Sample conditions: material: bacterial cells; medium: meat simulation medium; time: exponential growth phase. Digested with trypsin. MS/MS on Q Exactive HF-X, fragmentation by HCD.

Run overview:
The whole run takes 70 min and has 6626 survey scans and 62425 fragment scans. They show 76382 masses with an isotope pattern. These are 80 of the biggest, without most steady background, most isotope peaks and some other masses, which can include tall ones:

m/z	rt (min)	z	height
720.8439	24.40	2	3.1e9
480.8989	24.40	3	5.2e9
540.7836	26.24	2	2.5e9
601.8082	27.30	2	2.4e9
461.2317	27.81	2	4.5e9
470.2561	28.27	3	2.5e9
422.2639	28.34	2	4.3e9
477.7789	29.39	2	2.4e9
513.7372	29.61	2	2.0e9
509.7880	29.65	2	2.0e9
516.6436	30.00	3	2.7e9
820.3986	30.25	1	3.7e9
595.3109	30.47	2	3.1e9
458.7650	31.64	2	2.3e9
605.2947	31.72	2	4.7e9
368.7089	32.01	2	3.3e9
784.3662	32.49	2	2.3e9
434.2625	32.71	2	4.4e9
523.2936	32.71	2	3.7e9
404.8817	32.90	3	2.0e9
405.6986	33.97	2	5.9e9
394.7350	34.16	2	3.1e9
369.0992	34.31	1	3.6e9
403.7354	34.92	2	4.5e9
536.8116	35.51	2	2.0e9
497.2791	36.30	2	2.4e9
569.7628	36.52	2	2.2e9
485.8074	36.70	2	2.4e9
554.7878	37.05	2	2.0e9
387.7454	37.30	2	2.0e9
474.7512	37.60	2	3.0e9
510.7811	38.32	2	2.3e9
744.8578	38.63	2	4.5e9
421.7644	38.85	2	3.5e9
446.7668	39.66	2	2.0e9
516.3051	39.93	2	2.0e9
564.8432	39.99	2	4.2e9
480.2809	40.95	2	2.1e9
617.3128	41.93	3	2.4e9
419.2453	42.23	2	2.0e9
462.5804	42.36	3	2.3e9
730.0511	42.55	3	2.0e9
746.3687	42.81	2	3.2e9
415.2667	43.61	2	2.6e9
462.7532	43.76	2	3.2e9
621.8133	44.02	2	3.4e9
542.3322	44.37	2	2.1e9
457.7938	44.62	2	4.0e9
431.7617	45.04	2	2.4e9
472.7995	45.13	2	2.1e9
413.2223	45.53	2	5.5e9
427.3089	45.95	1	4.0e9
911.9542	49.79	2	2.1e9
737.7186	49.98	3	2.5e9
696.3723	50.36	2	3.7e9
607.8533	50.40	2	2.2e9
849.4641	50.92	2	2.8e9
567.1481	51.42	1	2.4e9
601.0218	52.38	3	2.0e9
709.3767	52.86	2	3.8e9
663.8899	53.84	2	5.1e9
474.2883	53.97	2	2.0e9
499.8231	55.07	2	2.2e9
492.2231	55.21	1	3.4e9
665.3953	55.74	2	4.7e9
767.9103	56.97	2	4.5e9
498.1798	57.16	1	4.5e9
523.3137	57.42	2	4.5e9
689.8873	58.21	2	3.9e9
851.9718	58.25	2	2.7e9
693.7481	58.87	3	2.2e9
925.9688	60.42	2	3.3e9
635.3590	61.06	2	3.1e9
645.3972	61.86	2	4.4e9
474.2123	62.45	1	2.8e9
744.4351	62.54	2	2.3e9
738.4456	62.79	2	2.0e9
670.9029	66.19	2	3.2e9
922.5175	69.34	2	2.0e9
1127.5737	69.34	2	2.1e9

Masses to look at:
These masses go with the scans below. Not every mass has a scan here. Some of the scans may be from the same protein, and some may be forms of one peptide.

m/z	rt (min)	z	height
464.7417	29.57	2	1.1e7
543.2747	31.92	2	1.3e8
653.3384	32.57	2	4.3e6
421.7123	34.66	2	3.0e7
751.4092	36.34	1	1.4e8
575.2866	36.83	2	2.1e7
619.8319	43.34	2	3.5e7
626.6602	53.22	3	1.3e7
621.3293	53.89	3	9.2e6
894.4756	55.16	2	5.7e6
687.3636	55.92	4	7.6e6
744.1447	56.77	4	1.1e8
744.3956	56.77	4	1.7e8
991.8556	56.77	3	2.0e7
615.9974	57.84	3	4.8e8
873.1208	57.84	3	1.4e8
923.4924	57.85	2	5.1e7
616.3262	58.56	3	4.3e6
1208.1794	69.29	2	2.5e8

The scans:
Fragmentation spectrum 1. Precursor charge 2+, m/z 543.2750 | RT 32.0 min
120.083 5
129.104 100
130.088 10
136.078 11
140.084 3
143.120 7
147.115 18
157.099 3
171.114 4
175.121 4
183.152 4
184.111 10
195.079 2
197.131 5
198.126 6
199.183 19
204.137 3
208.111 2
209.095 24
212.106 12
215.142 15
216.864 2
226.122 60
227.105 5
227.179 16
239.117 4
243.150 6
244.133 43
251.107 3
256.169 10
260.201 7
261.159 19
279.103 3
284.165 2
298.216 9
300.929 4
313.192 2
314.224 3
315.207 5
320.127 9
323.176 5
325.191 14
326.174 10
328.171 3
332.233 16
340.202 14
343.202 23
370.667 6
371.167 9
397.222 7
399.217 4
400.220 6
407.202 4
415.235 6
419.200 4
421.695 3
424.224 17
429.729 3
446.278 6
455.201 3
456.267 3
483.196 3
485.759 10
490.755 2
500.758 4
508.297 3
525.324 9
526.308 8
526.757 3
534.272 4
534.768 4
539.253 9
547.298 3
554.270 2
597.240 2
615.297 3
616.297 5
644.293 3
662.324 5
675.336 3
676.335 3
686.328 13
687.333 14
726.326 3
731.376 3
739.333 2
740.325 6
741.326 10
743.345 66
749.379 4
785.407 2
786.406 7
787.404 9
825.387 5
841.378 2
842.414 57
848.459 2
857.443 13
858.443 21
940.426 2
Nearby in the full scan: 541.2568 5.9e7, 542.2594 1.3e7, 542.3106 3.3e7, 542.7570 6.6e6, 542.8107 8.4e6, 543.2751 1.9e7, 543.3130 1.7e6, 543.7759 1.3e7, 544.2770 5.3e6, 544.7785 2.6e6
Proposed sequence: DKVGFDYNK (99%)
From: Uncharacterized protein (RAK27_16255, A0AAW9KAS5)
Fragment assignments:
Imm-F	120.08
y1-H2O	129.10
y1-NH3	130.09
Imm-Y	136.08
y1	147.12
int VG	157.10
b2-H2O	226.12
b2-NH3	227.11
y2-H2O	243.15
b2	244.13
int DY-CO	251.11
y2	261.16
int DY	279.10
a3	315.21
int GFD	320.13
b3-H2O	325.19
b3-NH3	326.17
b3	343.20
b4	400.22
y3-NH3	407.20
int VGFD	419.20
y3	424.22
int GFDY	483.20
y8++	485.76
precursor-H2O++	534.27
precursor-H2O++ M+1	534.77
y4	539.25
b5	547.30
b6	662.32
y5	686.33
y6	743.35
b7	825.39
y7	842.41

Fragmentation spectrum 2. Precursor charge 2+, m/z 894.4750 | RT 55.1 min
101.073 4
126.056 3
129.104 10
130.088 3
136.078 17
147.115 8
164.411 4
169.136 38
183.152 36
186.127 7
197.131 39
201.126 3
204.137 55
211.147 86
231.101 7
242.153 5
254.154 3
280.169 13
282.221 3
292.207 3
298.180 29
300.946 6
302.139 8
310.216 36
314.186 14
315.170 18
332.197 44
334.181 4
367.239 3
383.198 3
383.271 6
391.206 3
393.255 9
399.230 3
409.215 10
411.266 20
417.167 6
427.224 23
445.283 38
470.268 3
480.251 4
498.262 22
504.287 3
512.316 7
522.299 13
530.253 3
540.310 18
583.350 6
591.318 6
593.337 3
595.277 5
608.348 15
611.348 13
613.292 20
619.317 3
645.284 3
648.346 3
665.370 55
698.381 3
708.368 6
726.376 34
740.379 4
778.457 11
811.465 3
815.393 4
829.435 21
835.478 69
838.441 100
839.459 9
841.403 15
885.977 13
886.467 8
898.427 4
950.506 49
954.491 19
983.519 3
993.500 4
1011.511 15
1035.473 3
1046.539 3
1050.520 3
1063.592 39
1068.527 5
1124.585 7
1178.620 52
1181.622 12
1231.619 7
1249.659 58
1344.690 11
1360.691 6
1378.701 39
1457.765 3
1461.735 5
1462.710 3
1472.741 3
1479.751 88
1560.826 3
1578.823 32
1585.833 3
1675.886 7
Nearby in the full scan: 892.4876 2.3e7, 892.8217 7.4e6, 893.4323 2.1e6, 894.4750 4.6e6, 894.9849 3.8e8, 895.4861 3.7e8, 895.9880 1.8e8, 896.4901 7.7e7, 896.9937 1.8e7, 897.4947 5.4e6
Proposed sequence: no reliable match

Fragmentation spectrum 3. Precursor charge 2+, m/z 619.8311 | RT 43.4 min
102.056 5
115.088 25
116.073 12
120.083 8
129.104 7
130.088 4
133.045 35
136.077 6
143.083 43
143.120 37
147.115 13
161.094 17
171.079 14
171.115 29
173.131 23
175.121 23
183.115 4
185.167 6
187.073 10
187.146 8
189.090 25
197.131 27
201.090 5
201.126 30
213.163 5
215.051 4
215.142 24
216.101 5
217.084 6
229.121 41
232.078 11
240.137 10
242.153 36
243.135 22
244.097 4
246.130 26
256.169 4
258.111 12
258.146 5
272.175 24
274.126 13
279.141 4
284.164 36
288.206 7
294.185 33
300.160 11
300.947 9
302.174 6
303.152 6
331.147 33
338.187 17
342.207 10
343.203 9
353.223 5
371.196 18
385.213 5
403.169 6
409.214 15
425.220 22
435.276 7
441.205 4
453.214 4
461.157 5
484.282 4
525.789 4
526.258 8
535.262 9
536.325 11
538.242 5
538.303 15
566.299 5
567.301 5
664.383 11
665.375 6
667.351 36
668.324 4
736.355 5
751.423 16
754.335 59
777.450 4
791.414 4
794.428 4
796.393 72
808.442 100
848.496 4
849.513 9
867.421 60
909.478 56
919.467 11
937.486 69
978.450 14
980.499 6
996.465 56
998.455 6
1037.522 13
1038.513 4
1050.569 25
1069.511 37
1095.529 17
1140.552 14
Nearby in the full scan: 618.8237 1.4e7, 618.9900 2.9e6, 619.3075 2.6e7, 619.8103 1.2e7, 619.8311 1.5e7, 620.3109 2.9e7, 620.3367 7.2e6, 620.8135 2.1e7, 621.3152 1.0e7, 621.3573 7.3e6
Proposed sequence: STLEGSQTFLR (99%)
From: Uncharacterized protein (RAK27_16255, A0AAW9KAS5)
Fragment assignments:
Imm-E	102.06
Imm-F	120.08
a2	161.09
b2-H2O	171.08
y1	175.12
b2	189.09
b3-H2O	284.16
y2	288.21
int LEG	300.16
b3	302.17
y3	435.28
y9++	525.79
y4	536.33
y10-H2O++	567.30
y5	664.38
y6	751.42
y7-NH3	791.41
y7	808.44
y8-H2O	919.47
y8	937.49
y9	1050.57

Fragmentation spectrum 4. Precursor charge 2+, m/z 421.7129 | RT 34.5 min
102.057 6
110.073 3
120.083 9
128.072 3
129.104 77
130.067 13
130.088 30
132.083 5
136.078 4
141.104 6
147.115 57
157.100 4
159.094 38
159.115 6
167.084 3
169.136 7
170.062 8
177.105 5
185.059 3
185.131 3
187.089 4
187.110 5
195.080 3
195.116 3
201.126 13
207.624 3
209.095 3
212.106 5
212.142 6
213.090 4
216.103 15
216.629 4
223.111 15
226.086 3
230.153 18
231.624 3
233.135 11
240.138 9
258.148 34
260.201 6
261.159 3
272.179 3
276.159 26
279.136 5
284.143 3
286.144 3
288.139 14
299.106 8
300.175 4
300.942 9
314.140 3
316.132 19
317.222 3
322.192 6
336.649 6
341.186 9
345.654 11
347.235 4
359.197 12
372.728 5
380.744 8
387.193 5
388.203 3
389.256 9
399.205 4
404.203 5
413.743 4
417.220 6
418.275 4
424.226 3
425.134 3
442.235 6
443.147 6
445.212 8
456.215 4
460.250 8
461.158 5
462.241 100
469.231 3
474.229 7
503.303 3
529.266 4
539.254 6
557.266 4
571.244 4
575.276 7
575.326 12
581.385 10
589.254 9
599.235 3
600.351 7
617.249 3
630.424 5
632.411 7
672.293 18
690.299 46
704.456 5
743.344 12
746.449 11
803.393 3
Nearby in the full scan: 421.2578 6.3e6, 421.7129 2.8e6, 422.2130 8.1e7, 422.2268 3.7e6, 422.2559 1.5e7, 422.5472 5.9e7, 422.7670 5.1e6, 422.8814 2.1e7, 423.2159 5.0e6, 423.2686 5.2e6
Compared with scan 1, the neutral mass is about 243.12 Da lighter. The peaks in common include that scan's y1, y2, y3, y4 and y6. Shifted by that mass: that scan's b4 to 157.10 (b2 here).
Proposed sequence: VGFDYNK (99%)
From: Uncharacterized protein (RAK27_16255, A0AAW9KAS5)
Fragment assignments:
Imm-F	120.08
a2	129.10
y1-NH3	130.09
Imm-Y	136.08
y1	147.12
b2	157.10
y2	261.16
y3	424.23
y4	539.25
y6	743.34
Looks chimeric with: PNTLASIK [z=2] - b2 212.11, y2 260.20, y3 347.24, y4 418.28, y6 632.41, y7 746.45

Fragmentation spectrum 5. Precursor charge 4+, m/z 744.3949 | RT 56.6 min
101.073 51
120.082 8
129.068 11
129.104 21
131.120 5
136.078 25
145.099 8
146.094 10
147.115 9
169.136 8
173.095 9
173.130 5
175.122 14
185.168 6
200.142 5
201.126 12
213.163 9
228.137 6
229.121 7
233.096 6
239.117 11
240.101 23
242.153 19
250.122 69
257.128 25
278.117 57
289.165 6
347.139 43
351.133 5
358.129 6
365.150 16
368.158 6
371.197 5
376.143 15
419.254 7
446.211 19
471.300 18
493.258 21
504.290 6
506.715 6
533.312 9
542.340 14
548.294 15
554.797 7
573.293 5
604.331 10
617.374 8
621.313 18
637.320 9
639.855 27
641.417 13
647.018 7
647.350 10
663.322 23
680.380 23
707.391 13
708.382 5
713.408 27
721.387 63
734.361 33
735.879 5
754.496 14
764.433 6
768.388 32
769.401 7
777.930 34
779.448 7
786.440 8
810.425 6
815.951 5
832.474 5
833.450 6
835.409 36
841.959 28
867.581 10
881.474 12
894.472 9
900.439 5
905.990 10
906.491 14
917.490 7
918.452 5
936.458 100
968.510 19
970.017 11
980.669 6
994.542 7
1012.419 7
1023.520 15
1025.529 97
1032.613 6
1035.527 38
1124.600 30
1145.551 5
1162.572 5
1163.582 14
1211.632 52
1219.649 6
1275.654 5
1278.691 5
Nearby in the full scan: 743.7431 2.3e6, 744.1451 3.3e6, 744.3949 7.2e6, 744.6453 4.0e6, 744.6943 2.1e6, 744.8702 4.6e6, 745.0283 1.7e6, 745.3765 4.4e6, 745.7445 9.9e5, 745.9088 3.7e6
Proposed sequence: IDKFLQPHEVAYLQQQVTTADEMLR via the M+1 peak (99%)
From: Glucose-6-phosphate isomerase (pgi, A0AAW9K0W1)
Fragment assignments:
Imm-Q	101.07
Imm-F	120.08
Imm-Y	136.08
y1	175.12
a2	201.13
b2	229.12
y3	419.25
b4	504.29
y4	548.29
b9++	554.80
y10-H2O++	573.29
b10++	604.33
b5	617.37
y11-H2O++	637.32
b11++	639.86
b16+++	647.02
b16+++ M+1	647.35
y5	663.32
b12++	721.39
y6	734.36
b13++	777.93
b14-NH3++	833.45
y7	835.41
b14++	841.96
b15++	905.99
b15++ M+1	906.49
y8-H2O	918.45
y8	936.46
b16++	970.02
y9	1035.53
y10	1163.58
b11	1278.69

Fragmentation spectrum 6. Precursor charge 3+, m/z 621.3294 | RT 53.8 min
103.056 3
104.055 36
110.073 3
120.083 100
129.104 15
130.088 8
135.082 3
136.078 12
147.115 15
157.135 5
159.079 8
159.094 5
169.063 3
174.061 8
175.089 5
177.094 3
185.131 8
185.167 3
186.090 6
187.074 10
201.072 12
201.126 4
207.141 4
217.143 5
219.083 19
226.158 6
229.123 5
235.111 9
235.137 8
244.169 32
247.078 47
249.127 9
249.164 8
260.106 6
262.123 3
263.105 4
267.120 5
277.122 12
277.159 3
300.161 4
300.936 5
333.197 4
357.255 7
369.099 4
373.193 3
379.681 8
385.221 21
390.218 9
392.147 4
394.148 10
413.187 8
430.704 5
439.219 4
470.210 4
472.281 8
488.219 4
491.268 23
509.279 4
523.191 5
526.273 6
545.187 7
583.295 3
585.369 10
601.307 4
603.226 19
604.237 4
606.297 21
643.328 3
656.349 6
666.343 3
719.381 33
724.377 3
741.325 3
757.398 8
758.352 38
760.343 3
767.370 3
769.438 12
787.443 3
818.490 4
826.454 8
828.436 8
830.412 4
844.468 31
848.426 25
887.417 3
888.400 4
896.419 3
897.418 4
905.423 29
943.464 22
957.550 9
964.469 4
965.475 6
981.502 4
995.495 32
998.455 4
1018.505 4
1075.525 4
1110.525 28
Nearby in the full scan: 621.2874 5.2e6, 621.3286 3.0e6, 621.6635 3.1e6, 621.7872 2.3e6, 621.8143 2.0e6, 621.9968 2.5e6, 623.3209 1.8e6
Proposed sequence: KGTGQGNDFLGW[Oxidation]IDLPK (90%)
From: Glucose-6-phosphate isomerase (pgi, A0AAW9K0W1)
Fragment assignments:
Imm-F	120.08
y1-H2O	129.10
y1-NH3	130.09
y1	147.12
Imm-W	159.09
y2-H2O	226.16
y2	244.17
y3	357.26
int LGW[Oxidation]	373.19
b8++	379.68
y6-H2O++	385.22
y4	472.28
int GW[Oxidation]ID	488.22
y5	585.37
b7	643.33
b8-NH3	741.33
b8	758.35
y6-H2O	769.44
y6	787.44
y7-H2O	826.45
y15-NH3++	830.41
y7	844.47
b9-H2O	887.42
b9-NH3	888.40
b9	905.42
y8	957.55
b10	1018.51
b11	1075.53

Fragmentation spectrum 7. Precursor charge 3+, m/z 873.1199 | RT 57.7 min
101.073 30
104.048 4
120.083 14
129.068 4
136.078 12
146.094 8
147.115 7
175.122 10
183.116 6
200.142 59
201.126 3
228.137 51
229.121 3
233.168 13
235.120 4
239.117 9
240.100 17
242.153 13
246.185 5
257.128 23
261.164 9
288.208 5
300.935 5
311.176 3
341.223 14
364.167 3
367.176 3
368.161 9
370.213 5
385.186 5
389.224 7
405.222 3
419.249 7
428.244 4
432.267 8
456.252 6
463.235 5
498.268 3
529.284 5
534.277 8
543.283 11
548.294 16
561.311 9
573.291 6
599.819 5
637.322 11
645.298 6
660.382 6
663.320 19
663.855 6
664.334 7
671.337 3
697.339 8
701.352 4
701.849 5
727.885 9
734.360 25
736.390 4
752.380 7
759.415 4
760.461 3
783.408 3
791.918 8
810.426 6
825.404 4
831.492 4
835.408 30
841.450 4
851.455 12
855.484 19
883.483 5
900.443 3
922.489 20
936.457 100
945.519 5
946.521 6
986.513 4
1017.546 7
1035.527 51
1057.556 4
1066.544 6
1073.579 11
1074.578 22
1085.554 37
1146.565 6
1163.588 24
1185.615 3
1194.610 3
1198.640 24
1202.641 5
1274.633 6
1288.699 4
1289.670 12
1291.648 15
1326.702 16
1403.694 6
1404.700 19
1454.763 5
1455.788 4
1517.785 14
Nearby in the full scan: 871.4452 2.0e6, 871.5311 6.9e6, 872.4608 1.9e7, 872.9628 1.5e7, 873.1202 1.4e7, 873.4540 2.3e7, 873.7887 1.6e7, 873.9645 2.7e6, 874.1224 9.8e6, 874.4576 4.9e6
Proposed sequence: FLQPHEVAYLQQQVTTADEMLR (99%)
From: Glucose-6-phosphate isomerase (pgi, A0AAW9K0W1)
Fragment assignments:
Imm-Q	101.07
Imm-F	120.08
Imm-Y	136.08
y1	175.12
int VT-H2O	183.12
int VT	201.13
int EV	229.12
a2	233.17
int PH	235.12
int LQ	242.15
int QQ	257.13
b2	261.16
y2	288.21
int PHE	364.17
int LQQ	370.21
int QQQ	385.19
b3	389.22
y3	419.25
int PHEV	463.24
b9-H2O++	534.28
b9++	543.28
y4	548.29
y10-H2O++	573.29
b10++	599.82
y11-H2O++	637.32
y5	663.32
b11++	663.86
int PHEVAY	697.34
y12-H2O++	701.35
y12-NH3++	701.85
b12++	727.89
y6	734.36
b6	752.38
b13-NH3++	783.41
b13++	791.92
y7	835.41
b14++	841.45
b7	851.46
b8	922.49
y8	936.46
y9	1035.53
a9	1057.56
y18++	1066.54
b9	1085.55
y10-NH3	1146.57
y10	1163.59
b10	1198.64
y11-NH3	1274.63
y11	1291.65
b11	1326.70
b12	1454.76
Looks chimeric with: NILDSQGADAVVEWVK [z=2] - y1 147.12, b2 228.14, y2 246.19, b3 341.22, y3 432.27, b4 456.25, y4 561.31, y5 660.38, y8 945.52, y10 1073.58, y13 1403.69

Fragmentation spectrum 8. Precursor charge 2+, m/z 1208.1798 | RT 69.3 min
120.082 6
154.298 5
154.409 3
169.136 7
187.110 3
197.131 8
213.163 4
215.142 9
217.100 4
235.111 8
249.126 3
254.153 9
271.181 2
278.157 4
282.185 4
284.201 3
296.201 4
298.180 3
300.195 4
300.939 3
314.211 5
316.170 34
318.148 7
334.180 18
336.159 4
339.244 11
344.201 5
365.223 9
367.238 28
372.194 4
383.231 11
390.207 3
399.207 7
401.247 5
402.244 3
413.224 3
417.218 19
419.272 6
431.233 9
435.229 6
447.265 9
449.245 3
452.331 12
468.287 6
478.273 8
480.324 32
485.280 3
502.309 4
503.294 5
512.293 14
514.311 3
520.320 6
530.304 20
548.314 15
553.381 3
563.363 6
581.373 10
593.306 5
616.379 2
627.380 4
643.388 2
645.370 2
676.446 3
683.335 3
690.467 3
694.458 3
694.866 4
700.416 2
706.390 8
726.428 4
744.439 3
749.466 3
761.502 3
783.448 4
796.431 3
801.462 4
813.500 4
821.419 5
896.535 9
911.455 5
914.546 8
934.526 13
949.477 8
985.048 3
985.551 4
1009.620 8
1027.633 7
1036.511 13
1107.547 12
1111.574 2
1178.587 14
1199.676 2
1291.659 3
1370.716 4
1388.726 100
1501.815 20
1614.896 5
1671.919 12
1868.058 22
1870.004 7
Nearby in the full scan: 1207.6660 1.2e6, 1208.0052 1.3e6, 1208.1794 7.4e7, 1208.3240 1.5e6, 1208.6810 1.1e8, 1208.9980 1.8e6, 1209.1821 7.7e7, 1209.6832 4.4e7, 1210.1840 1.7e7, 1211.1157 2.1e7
Proposed sequence: none found

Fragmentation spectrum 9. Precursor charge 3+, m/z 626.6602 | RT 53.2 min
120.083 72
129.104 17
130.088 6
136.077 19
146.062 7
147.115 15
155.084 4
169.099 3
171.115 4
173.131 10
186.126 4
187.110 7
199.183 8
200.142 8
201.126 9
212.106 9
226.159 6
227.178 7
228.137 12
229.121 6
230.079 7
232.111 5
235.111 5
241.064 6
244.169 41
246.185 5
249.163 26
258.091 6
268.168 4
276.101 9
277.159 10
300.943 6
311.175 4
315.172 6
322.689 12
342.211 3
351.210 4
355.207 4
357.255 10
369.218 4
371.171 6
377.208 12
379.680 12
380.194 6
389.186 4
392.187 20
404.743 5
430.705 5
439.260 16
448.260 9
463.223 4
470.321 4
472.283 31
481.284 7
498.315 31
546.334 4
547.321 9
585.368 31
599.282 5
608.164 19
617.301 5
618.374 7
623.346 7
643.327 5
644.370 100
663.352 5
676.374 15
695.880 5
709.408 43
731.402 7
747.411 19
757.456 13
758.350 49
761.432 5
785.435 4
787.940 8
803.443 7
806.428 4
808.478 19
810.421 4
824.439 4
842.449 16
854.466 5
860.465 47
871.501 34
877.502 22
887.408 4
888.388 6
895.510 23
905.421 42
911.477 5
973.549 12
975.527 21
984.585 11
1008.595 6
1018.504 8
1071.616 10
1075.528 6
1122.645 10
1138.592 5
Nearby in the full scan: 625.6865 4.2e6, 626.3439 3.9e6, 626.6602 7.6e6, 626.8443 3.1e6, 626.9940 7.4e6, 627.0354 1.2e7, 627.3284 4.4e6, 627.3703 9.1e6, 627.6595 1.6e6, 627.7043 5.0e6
Compared with scan 6, the neutral mass is about 15.99 Da heavier. Shared peaks include scan 6's b9, b10, b11, y1, y2, y3, y4 and y5. Moved by the same mass: that scan's y6 to 803.44, y7 to 860.47, y8 to 973.55.
Proposed sequence: KGTGQGNDFLGW[Dioxidation]IDLPK (90%)
From: Glucose-6-phosphate isomerase (pgi, A0AAW9K0W1)
Fragment assignments:
Imm-F	120.08
y1-H2O	129.10
y1-NH3	130.09
y1	147.12
b2-NH3	169.10
b2	186.13
y2-H2O	226.16
y2	244.17
y3	357.26
b8-NH3++	371.17
b8++	379.68
int LGW[Dioxidation]	389.19
int IDLP	439.26
y4	472.28
y5	585.37
b7	643.33
b8	758.35
y6-H2O	785.44
y6	803.44
y7-H2O	842.45
y7	860.47
b9-H2O	887.41
b9-NH3	888.39
b9	905.42
y8	973.55
b10	1018.50
b11	1075.53

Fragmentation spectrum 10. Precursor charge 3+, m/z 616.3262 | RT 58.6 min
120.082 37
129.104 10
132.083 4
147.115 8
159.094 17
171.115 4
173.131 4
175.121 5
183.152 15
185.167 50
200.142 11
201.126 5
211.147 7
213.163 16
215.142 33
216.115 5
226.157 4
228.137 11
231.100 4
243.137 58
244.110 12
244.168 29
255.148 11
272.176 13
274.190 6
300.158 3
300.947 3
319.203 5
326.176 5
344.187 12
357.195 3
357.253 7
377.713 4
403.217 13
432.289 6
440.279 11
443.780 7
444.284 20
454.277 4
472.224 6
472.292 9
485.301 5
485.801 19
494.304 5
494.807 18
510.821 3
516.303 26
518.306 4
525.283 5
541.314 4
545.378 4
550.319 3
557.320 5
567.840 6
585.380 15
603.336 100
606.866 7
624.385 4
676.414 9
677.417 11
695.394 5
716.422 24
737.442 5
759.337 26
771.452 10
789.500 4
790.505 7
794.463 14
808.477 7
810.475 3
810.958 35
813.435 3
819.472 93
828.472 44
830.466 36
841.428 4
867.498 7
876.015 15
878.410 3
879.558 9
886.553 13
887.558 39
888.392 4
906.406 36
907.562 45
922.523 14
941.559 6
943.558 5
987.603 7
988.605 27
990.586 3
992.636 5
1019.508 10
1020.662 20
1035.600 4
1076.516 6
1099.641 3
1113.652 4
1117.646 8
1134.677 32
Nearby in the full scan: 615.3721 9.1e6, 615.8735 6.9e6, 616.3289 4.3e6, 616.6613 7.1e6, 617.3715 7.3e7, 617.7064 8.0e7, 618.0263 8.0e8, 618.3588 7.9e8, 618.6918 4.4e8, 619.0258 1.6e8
Compared with scan 6, this peptide measures about 15.01 Da lighter. The peaks in common include scan 6's y1, y2 and y3.
Proposed sequence: KGTGQGN[Deamidated]DFLGWIDLPK (80%); or KGTGQ[Deamidated]GNDFLGWIDLPK (15%)
From: Glucose-6-phosphate isomerase (pgi, A0AAW9K0W1)
Fragment assignments for the leading candidate:
Imm-F	120.08
y1-H2O	129.10
y1	147.12
Imm-W	159.09
y2-H2O	226.16
y2	244.17
y3	357.25
y6-NH3++	377.71
y4-H2O	454.28
b8	759.34
y6	771.45
y7	828.47
a9	878.41
b9-H2O	888.39
b9	906.41
y8	941.56
b11	1076.52

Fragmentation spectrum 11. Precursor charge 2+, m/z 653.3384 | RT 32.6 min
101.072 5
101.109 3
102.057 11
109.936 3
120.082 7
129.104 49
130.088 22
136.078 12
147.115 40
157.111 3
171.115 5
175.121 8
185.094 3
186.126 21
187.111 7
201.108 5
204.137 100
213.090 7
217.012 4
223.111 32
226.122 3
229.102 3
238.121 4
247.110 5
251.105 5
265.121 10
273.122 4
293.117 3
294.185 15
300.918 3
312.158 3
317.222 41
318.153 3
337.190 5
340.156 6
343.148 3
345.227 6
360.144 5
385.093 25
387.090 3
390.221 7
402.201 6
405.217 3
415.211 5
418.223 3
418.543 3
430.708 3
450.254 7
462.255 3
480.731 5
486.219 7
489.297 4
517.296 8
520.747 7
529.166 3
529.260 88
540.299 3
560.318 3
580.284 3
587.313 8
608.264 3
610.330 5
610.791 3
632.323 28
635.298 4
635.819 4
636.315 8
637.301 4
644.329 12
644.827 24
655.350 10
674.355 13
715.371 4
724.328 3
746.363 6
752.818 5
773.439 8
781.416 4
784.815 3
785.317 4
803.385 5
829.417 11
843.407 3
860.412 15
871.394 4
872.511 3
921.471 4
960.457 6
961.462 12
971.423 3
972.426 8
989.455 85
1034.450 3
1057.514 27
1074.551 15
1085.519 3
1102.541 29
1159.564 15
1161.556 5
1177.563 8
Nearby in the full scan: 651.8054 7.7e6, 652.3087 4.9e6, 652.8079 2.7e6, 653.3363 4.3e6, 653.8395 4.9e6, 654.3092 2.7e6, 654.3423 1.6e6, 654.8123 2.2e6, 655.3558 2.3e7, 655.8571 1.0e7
Proposed sequence: RFNVDNGGEIGK (99%)
From: Uncharacterized protein (RAK27_16255, A0AAW9KAS5)
Fragment assignments:
Imm-K	101.11
Imm-E	102.06
Imm-F	120.08
y1-H2O	129.10
y1-NH3	130.09
y1	147.12
int IG	171.12
y2-H2O	186.13
y2-NH3	187.11
y2	204.14
y3	317.22
b7++	402.20
b3	418.22
b8++	430.71
a4	489.30
b4	517.30
b11++	580.28
b5	632.32
precursor-H2O++	644.33
precursor-NH3++	644.83
y7	674.36
b6	746.36
b7	803.39
b8	860.41
a9	961.46
b9-NH3	972.43
b9	989.46
a10	1074.55
b10-NH3	1085.52
b10	1102.54
b11	1159.56

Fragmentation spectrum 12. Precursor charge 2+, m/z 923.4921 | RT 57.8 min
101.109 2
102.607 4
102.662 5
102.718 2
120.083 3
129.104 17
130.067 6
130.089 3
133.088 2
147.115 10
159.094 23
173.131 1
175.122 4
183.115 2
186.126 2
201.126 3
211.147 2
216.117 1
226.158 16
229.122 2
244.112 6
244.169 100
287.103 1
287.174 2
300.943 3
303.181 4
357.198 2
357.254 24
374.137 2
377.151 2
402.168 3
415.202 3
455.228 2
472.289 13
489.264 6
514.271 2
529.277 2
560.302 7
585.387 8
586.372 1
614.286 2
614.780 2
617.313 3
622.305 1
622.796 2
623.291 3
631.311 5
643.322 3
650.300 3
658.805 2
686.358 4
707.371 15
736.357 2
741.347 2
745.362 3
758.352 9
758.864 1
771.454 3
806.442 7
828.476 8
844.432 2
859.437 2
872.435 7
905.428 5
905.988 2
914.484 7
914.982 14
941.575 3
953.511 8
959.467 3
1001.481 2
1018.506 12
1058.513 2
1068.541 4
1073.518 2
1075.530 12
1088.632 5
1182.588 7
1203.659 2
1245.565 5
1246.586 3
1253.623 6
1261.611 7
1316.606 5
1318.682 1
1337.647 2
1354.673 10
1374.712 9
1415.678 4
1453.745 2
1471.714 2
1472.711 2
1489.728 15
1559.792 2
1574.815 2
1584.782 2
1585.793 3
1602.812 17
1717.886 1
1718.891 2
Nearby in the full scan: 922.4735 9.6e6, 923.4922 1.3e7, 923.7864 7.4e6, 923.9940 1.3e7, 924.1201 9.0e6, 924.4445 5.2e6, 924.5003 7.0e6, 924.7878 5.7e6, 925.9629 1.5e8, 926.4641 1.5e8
Relative to scan 6, this peptide measures about 16.00 Da lighter. The peaks in common include scan 6's b8, b9, b10, b11, y1, y2, y3 and y4. Shifted by that mass: scan 6's y6 to 771.45, y7 to 828.48.
Proposed sequence: KGTGQGNDFLGWIDLPK (99%)
From: Glucose-6-phosphate isomerase (pgi, A0AAW9K0W1)
Fragment assignments:
a1	101.11
Imm-F	120.08
y1-H2O	129.10
y1-NH3	130.09
y1	147.12
Imm-W	159.09
b2	186.13
int ID-CO	201.13
int LP	211.15
int GW-CO	216.12
y2-H2O	226.16
int ID	229.12
int GW	244.11
y2	244.17
int GND	287.10
b3	287.17
int LGW	357.20
y3	357.25
int NDF	377.15
int WID	415.20
b5-NH3	455.23
y4	472.29
b6	529.28
b12-H2O++	622.31
b12-NH3++	622.80
b12++	631.31
b7	643.32
b14-H2O++	736.36
b14++	745.36
b8	758.35
y6	771.45
y7	828.48
y16++	859.44
b9	905.43
precursor-H2O++	914.48
precursor-NH3++	914.98
y8	941.58
b10-NH3	1001.48
b10	1018.51
b11-NH3	1058.51
b11	1075.53
y9	1088.63
y10	1203.66
b12	1261.61
y12	1374.71
b14-H2O	1471.71
b14-NH3	1472.71
b14	1489.73
y14	1559.79
a15	1574.82
b15-H2O	1584.78
b15-NH3	1585.79
b15	1602.81
y16	1717.89
y16 M+1	1718.89
Looks chimeric with: LREDATWSNGDAVTANDFVFAWQR [z=3] - y1 175.12, y2 303.18, y3 489.26, b4 514.27, y4 560.30, b6 686.36, y5 707.37, y6 806.44, b7 872.44, y7 953.51, b8 959.47, y8 1068.54, b9 1073.52, y9 1182.59, b11 1245.57, y10 1253.62, b12 1316.61, y11 1354.67, b13 1415.68, y12 1453.75

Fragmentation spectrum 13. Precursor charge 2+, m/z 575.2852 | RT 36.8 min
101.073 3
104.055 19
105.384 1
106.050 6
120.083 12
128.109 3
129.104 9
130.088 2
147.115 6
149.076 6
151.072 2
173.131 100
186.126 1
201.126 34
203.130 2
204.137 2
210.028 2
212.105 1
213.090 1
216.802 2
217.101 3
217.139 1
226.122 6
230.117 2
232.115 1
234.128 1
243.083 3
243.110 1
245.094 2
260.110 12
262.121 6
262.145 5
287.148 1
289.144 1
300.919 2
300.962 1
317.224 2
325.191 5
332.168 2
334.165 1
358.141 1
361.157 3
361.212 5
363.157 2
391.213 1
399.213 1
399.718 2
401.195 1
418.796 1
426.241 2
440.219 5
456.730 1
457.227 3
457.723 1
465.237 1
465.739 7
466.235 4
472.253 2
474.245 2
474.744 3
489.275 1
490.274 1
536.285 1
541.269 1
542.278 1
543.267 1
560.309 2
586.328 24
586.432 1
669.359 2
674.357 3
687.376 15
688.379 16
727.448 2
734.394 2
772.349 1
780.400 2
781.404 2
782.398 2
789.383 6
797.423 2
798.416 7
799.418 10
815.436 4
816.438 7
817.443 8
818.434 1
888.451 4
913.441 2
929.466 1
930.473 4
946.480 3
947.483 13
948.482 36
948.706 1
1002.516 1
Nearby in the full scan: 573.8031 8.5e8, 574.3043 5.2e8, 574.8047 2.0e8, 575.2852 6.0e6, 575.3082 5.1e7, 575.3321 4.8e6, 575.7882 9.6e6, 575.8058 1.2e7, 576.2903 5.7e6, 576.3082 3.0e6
Relative to scan 11, this peptide measures about 156.11 Da lighter. The peaks in common include scan 11's y1, y2, y3 and y7. Shifted by that mass: scan 11's b3 to 262.12 (b2 here).
Proposed sequence: FNVDNGGEIGK (90%)
From: Uncharacterized protein (RAK27_16255, A0AAW9KAS5)
Fragment assignments:
Imm-F	120.08
y1-H2O	129.10
y1-NH3	130.09
y1	147.12
y2-H2O	186.13
y2	204.14
a2	234.13
b2-NH3	245.09
b2	262.12
y3	317.22
y6	560.31
y7	674.36
y8-NH3	772.35
y8	789.38
y9	888.45
Looks chimeric with: SIMQTPQVDK [z=2] - b2 201.13, y2 262.15, b3 332.17, y3 361.21, y4 489.28, y5 586.33, y6 687.38, y7 815.44, y8 946.48

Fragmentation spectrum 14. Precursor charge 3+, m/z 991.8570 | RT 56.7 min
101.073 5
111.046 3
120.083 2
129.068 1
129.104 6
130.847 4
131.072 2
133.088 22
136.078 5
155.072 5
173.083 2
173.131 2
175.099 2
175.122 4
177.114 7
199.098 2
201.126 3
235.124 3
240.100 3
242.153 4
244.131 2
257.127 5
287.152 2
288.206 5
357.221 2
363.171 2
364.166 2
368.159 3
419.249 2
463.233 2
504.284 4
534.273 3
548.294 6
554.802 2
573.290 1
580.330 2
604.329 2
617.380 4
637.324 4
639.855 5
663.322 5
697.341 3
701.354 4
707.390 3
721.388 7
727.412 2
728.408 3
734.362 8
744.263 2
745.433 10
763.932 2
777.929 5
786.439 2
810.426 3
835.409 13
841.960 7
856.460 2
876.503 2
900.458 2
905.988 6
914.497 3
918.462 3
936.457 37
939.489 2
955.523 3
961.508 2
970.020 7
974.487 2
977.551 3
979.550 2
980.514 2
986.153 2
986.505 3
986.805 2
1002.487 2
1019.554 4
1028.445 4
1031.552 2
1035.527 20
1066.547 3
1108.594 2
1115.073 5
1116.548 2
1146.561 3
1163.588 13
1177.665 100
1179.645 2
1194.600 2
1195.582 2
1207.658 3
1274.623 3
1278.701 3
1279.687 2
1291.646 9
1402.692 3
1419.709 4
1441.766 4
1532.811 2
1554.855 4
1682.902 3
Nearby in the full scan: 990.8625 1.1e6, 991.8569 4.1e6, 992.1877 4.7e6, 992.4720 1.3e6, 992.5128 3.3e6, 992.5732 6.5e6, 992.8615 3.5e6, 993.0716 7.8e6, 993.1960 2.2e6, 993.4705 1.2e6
Relative to scan 7, the neutral mass is about 356.21 Da heavier. Shared peaks include scan 7's y5, y6, y7, y8, y9, y10, y11 and y18++. Shifted by that mass: that scan's b2 to 617.38 (b5 here), b3 to 745.43 (b6 here), b6 to 1108.59 (b9 here), b7 to 1207.66 (b10 here), b8 to 1278.70 (b11 here).
Proposed sequence: IDKFLQPHEVAYLQQQVTTADEMLR (99%)
From: Glucose-6-phosphate isomerase (pgi, A0AAW9K0W1)
Fragment assignments:
Imm-Q	101.07
Imm-F	120.08
Imm-Y	136.08
y1	175.12
a2	201.13
int PH	235.12
int LQ	242.15
b4-NH3++	244.13
int QQ	257.13
y2	288.21
b3	357.22
int PHE	364.17
y3	419.25
int PHEV	463.23
b4	504.28
int PHEVA	534.27
y4	548.29
b9++	554.80
y10-H2O++	573.29
b10++	604.33
b5	617.38
y11-H2O++	637.32
b11++	639.86
y5	663.32
int PHEVAY	697.34
y12-H2O++	701.35
b12++	721.39
b6-NH3	728.41
y6	734.36
b6	745.43
b13++	777.93
y7	835.41
b14++	841.96
b15++	905.99
y8	936.46
b16-NH3++	961.51
b16++	970.02
b8	979.55
b17++	1019.55
y9	1035.53
y18++	1066.55
b9	1108.59
y19++	1115.07
y10-NH3	1146.56
y10	1163.59
b10	1207.66
y11-NH3	1274.62
b11	1278.70
y11	1291.65
y12-NH3	1402.69
y12	1419.71
b12	1441.77
b13	1554.86
b14	1682.90

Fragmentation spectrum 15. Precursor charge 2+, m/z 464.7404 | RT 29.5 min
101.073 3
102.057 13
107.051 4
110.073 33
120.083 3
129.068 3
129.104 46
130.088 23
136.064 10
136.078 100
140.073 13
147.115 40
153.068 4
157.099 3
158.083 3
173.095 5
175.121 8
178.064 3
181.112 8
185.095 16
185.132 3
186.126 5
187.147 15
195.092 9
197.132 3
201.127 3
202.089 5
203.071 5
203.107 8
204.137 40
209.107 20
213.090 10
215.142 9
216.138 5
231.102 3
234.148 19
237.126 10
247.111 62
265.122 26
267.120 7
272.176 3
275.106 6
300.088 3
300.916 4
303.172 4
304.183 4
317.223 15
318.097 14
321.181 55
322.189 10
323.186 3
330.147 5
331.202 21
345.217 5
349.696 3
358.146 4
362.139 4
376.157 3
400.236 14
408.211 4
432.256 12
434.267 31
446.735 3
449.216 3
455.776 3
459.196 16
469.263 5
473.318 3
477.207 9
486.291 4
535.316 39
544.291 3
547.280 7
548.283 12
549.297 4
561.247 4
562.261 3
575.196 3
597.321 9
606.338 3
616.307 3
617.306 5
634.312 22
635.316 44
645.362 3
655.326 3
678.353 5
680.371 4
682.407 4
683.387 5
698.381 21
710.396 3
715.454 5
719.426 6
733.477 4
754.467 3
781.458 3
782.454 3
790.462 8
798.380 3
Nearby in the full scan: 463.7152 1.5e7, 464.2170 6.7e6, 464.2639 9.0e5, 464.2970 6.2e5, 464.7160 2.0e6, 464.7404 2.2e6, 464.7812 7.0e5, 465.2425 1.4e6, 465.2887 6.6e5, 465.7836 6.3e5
Proposed sequence: ETYTISSK (99%)
From: Uncharacterized protein (RAK27_16255, A0AAW9KAS5)
Fragment assignments:
a1	102.06
y1-H2O	129.10
y1-NH3	130.09
Imm-Y	136.08
y1	147.12
a2	203.11
b2-H2O	213.09
y2-H2O	216.14
b2	231.10
y2	234.15
y3-H2O	303.17
y3	321.18
y6++	349.70
b3-H2O	376.16
y4	434.27
b4-H2O	477.21
y5	535.32
y6-H2O	680.37
y6	698.38
Looks chimeric with: HAIFQPSK [z=2] - b2 209.11, b3 322.19, y3 331.20, b4 469.26, b5 597.32, y7 790.46

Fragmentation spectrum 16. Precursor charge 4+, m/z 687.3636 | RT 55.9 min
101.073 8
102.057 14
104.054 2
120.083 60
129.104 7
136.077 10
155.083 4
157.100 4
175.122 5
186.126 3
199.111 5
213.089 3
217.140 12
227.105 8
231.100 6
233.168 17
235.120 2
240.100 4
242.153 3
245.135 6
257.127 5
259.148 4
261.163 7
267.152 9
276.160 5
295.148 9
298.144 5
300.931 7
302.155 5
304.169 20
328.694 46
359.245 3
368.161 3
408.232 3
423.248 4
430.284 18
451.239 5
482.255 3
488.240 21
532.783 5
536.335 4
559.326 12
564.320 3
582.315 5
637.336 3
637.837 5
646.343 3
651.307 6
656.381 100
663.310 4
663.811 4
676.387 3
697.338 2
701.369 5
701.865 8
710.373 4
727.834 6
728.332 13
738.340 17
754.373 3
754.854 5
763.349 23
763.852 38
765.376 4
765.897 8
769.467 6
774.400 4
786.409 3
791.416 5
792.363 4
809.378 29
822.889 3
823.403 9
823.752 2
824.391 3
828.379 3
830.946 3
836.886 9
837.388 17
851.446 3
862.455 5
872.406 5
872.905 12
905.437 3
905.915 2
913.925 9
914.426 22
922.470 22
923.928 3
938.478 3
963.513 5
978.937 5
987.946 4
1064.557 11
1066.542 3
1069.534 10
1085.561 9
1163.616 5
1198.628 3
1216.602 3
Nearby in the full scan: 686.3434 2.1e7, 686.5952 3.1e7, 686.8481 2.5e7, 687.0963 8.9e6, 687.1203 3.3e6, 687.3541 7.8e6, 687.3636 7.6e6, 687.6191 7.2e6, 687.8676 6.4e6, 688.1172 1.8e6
Proposed sequence: FLQPHEVAYLQQQVTTADEMLRK via the M+1 peak (98%)
From: Glucose-6-phosphate isomerase (pgi, A0AAW9K0W1)
Fragment assignments:
Imm-Q	101.07
Imm-E	102.06
Imm-M	104.05
Imm-F	120.08
y1-H2O	129.10
Imm-Y	136.08
a2	233.17
b2	261.16
y8++	482.26
y9++	532.78
y10++	582.32
y11-H2O++	637.34
y11-NH3++	637.84
y11++	646.34
y5	676.39
int PHEVAY	697.34
y12-H2O++	701.37
y12-NH3++	701.87
y12++	710.37
y13-NH3++	765.90
y13++	774.40
y20+++	786.41
y6	791.42
y14++	830.95
b7	851.45
y7	862.46
b8	922.47
y8	963.51
y9	1064.56
b9	1085.56
y10	1163.62
b10	1198.63

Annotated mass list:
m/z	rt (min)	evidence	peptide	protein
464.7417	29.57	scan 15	ETYTISSK	Uncharacterized protein (A0AAW9KAS5)
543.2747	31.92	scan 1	DKVGFDYNK	Uncharacterized protein (A0AAW9KAS5)
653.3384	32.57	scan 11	RFNVDNGGEIGK	Uncharacterized protein (A0AAW9KAS5)
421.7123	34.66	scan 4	VGFDYNK	Uncharacterized protein (A0AAW9KAS5)
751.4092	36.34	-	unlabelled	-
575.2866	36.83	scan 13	FNVDNGGEIGK	Uncharacterized protein (A0AAW9KAS5)
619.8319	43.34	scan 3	STLEGSQTFLR	Uncharacterized protein (A0AAW9KAS5)
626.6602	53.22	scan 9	KGTGQGNDFLGW[Dioxidation]IDLPK	pgi
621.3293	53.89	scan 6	KGTGQGNDFLGW[Oxidation]IDLPK	pgi
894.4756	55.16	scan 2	unlabelled	-
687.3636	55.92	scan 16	FLQPHEVAYLQQQVTTADEMLRK via the M+1 peak	pgi
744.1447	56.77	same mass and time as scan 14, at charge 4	IDKFLQPHEVAYLQQQVTTADEMLR	pgi
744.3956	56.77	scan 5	IDKFLQPHEVAYLQQQVTTADEMLR via the M+1 peak	pgi
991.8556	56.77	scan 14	IDKFLQPHEVAYLQQQVTTADEMLR	pgi
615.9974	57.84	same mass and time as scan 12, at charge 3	KGTGQGNDFLGWIDLPK	pgi
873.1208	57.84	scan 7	FLQPHEVAYLQQQVTTADEMLR	pgi
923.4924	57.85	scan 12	KGTGQGNDFLGWIDLPK	pgi
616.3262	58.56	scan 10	KGTGQGN[Deamidated]DFLGWIDLPK (site uncertain)	pgi
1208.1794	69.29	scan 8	unlabelled	-

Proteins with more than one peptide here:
- Scans 1, 3, 4, 11, 13 and 15: 6 peptides of Uncharacterized protein (RAK27_16255, A0AAW9KAS5). These scans cover residues 65-83, 116-127 and 149-157 of its 160 residues.
- Scans 5, 6, 7, 9, 10, 12, 14 and 16: 4 peptides of Glucose-6-phosphate isomerase (pgi, A0AAW9K0W1). These scans cover residues 11-52 of its 448 residues.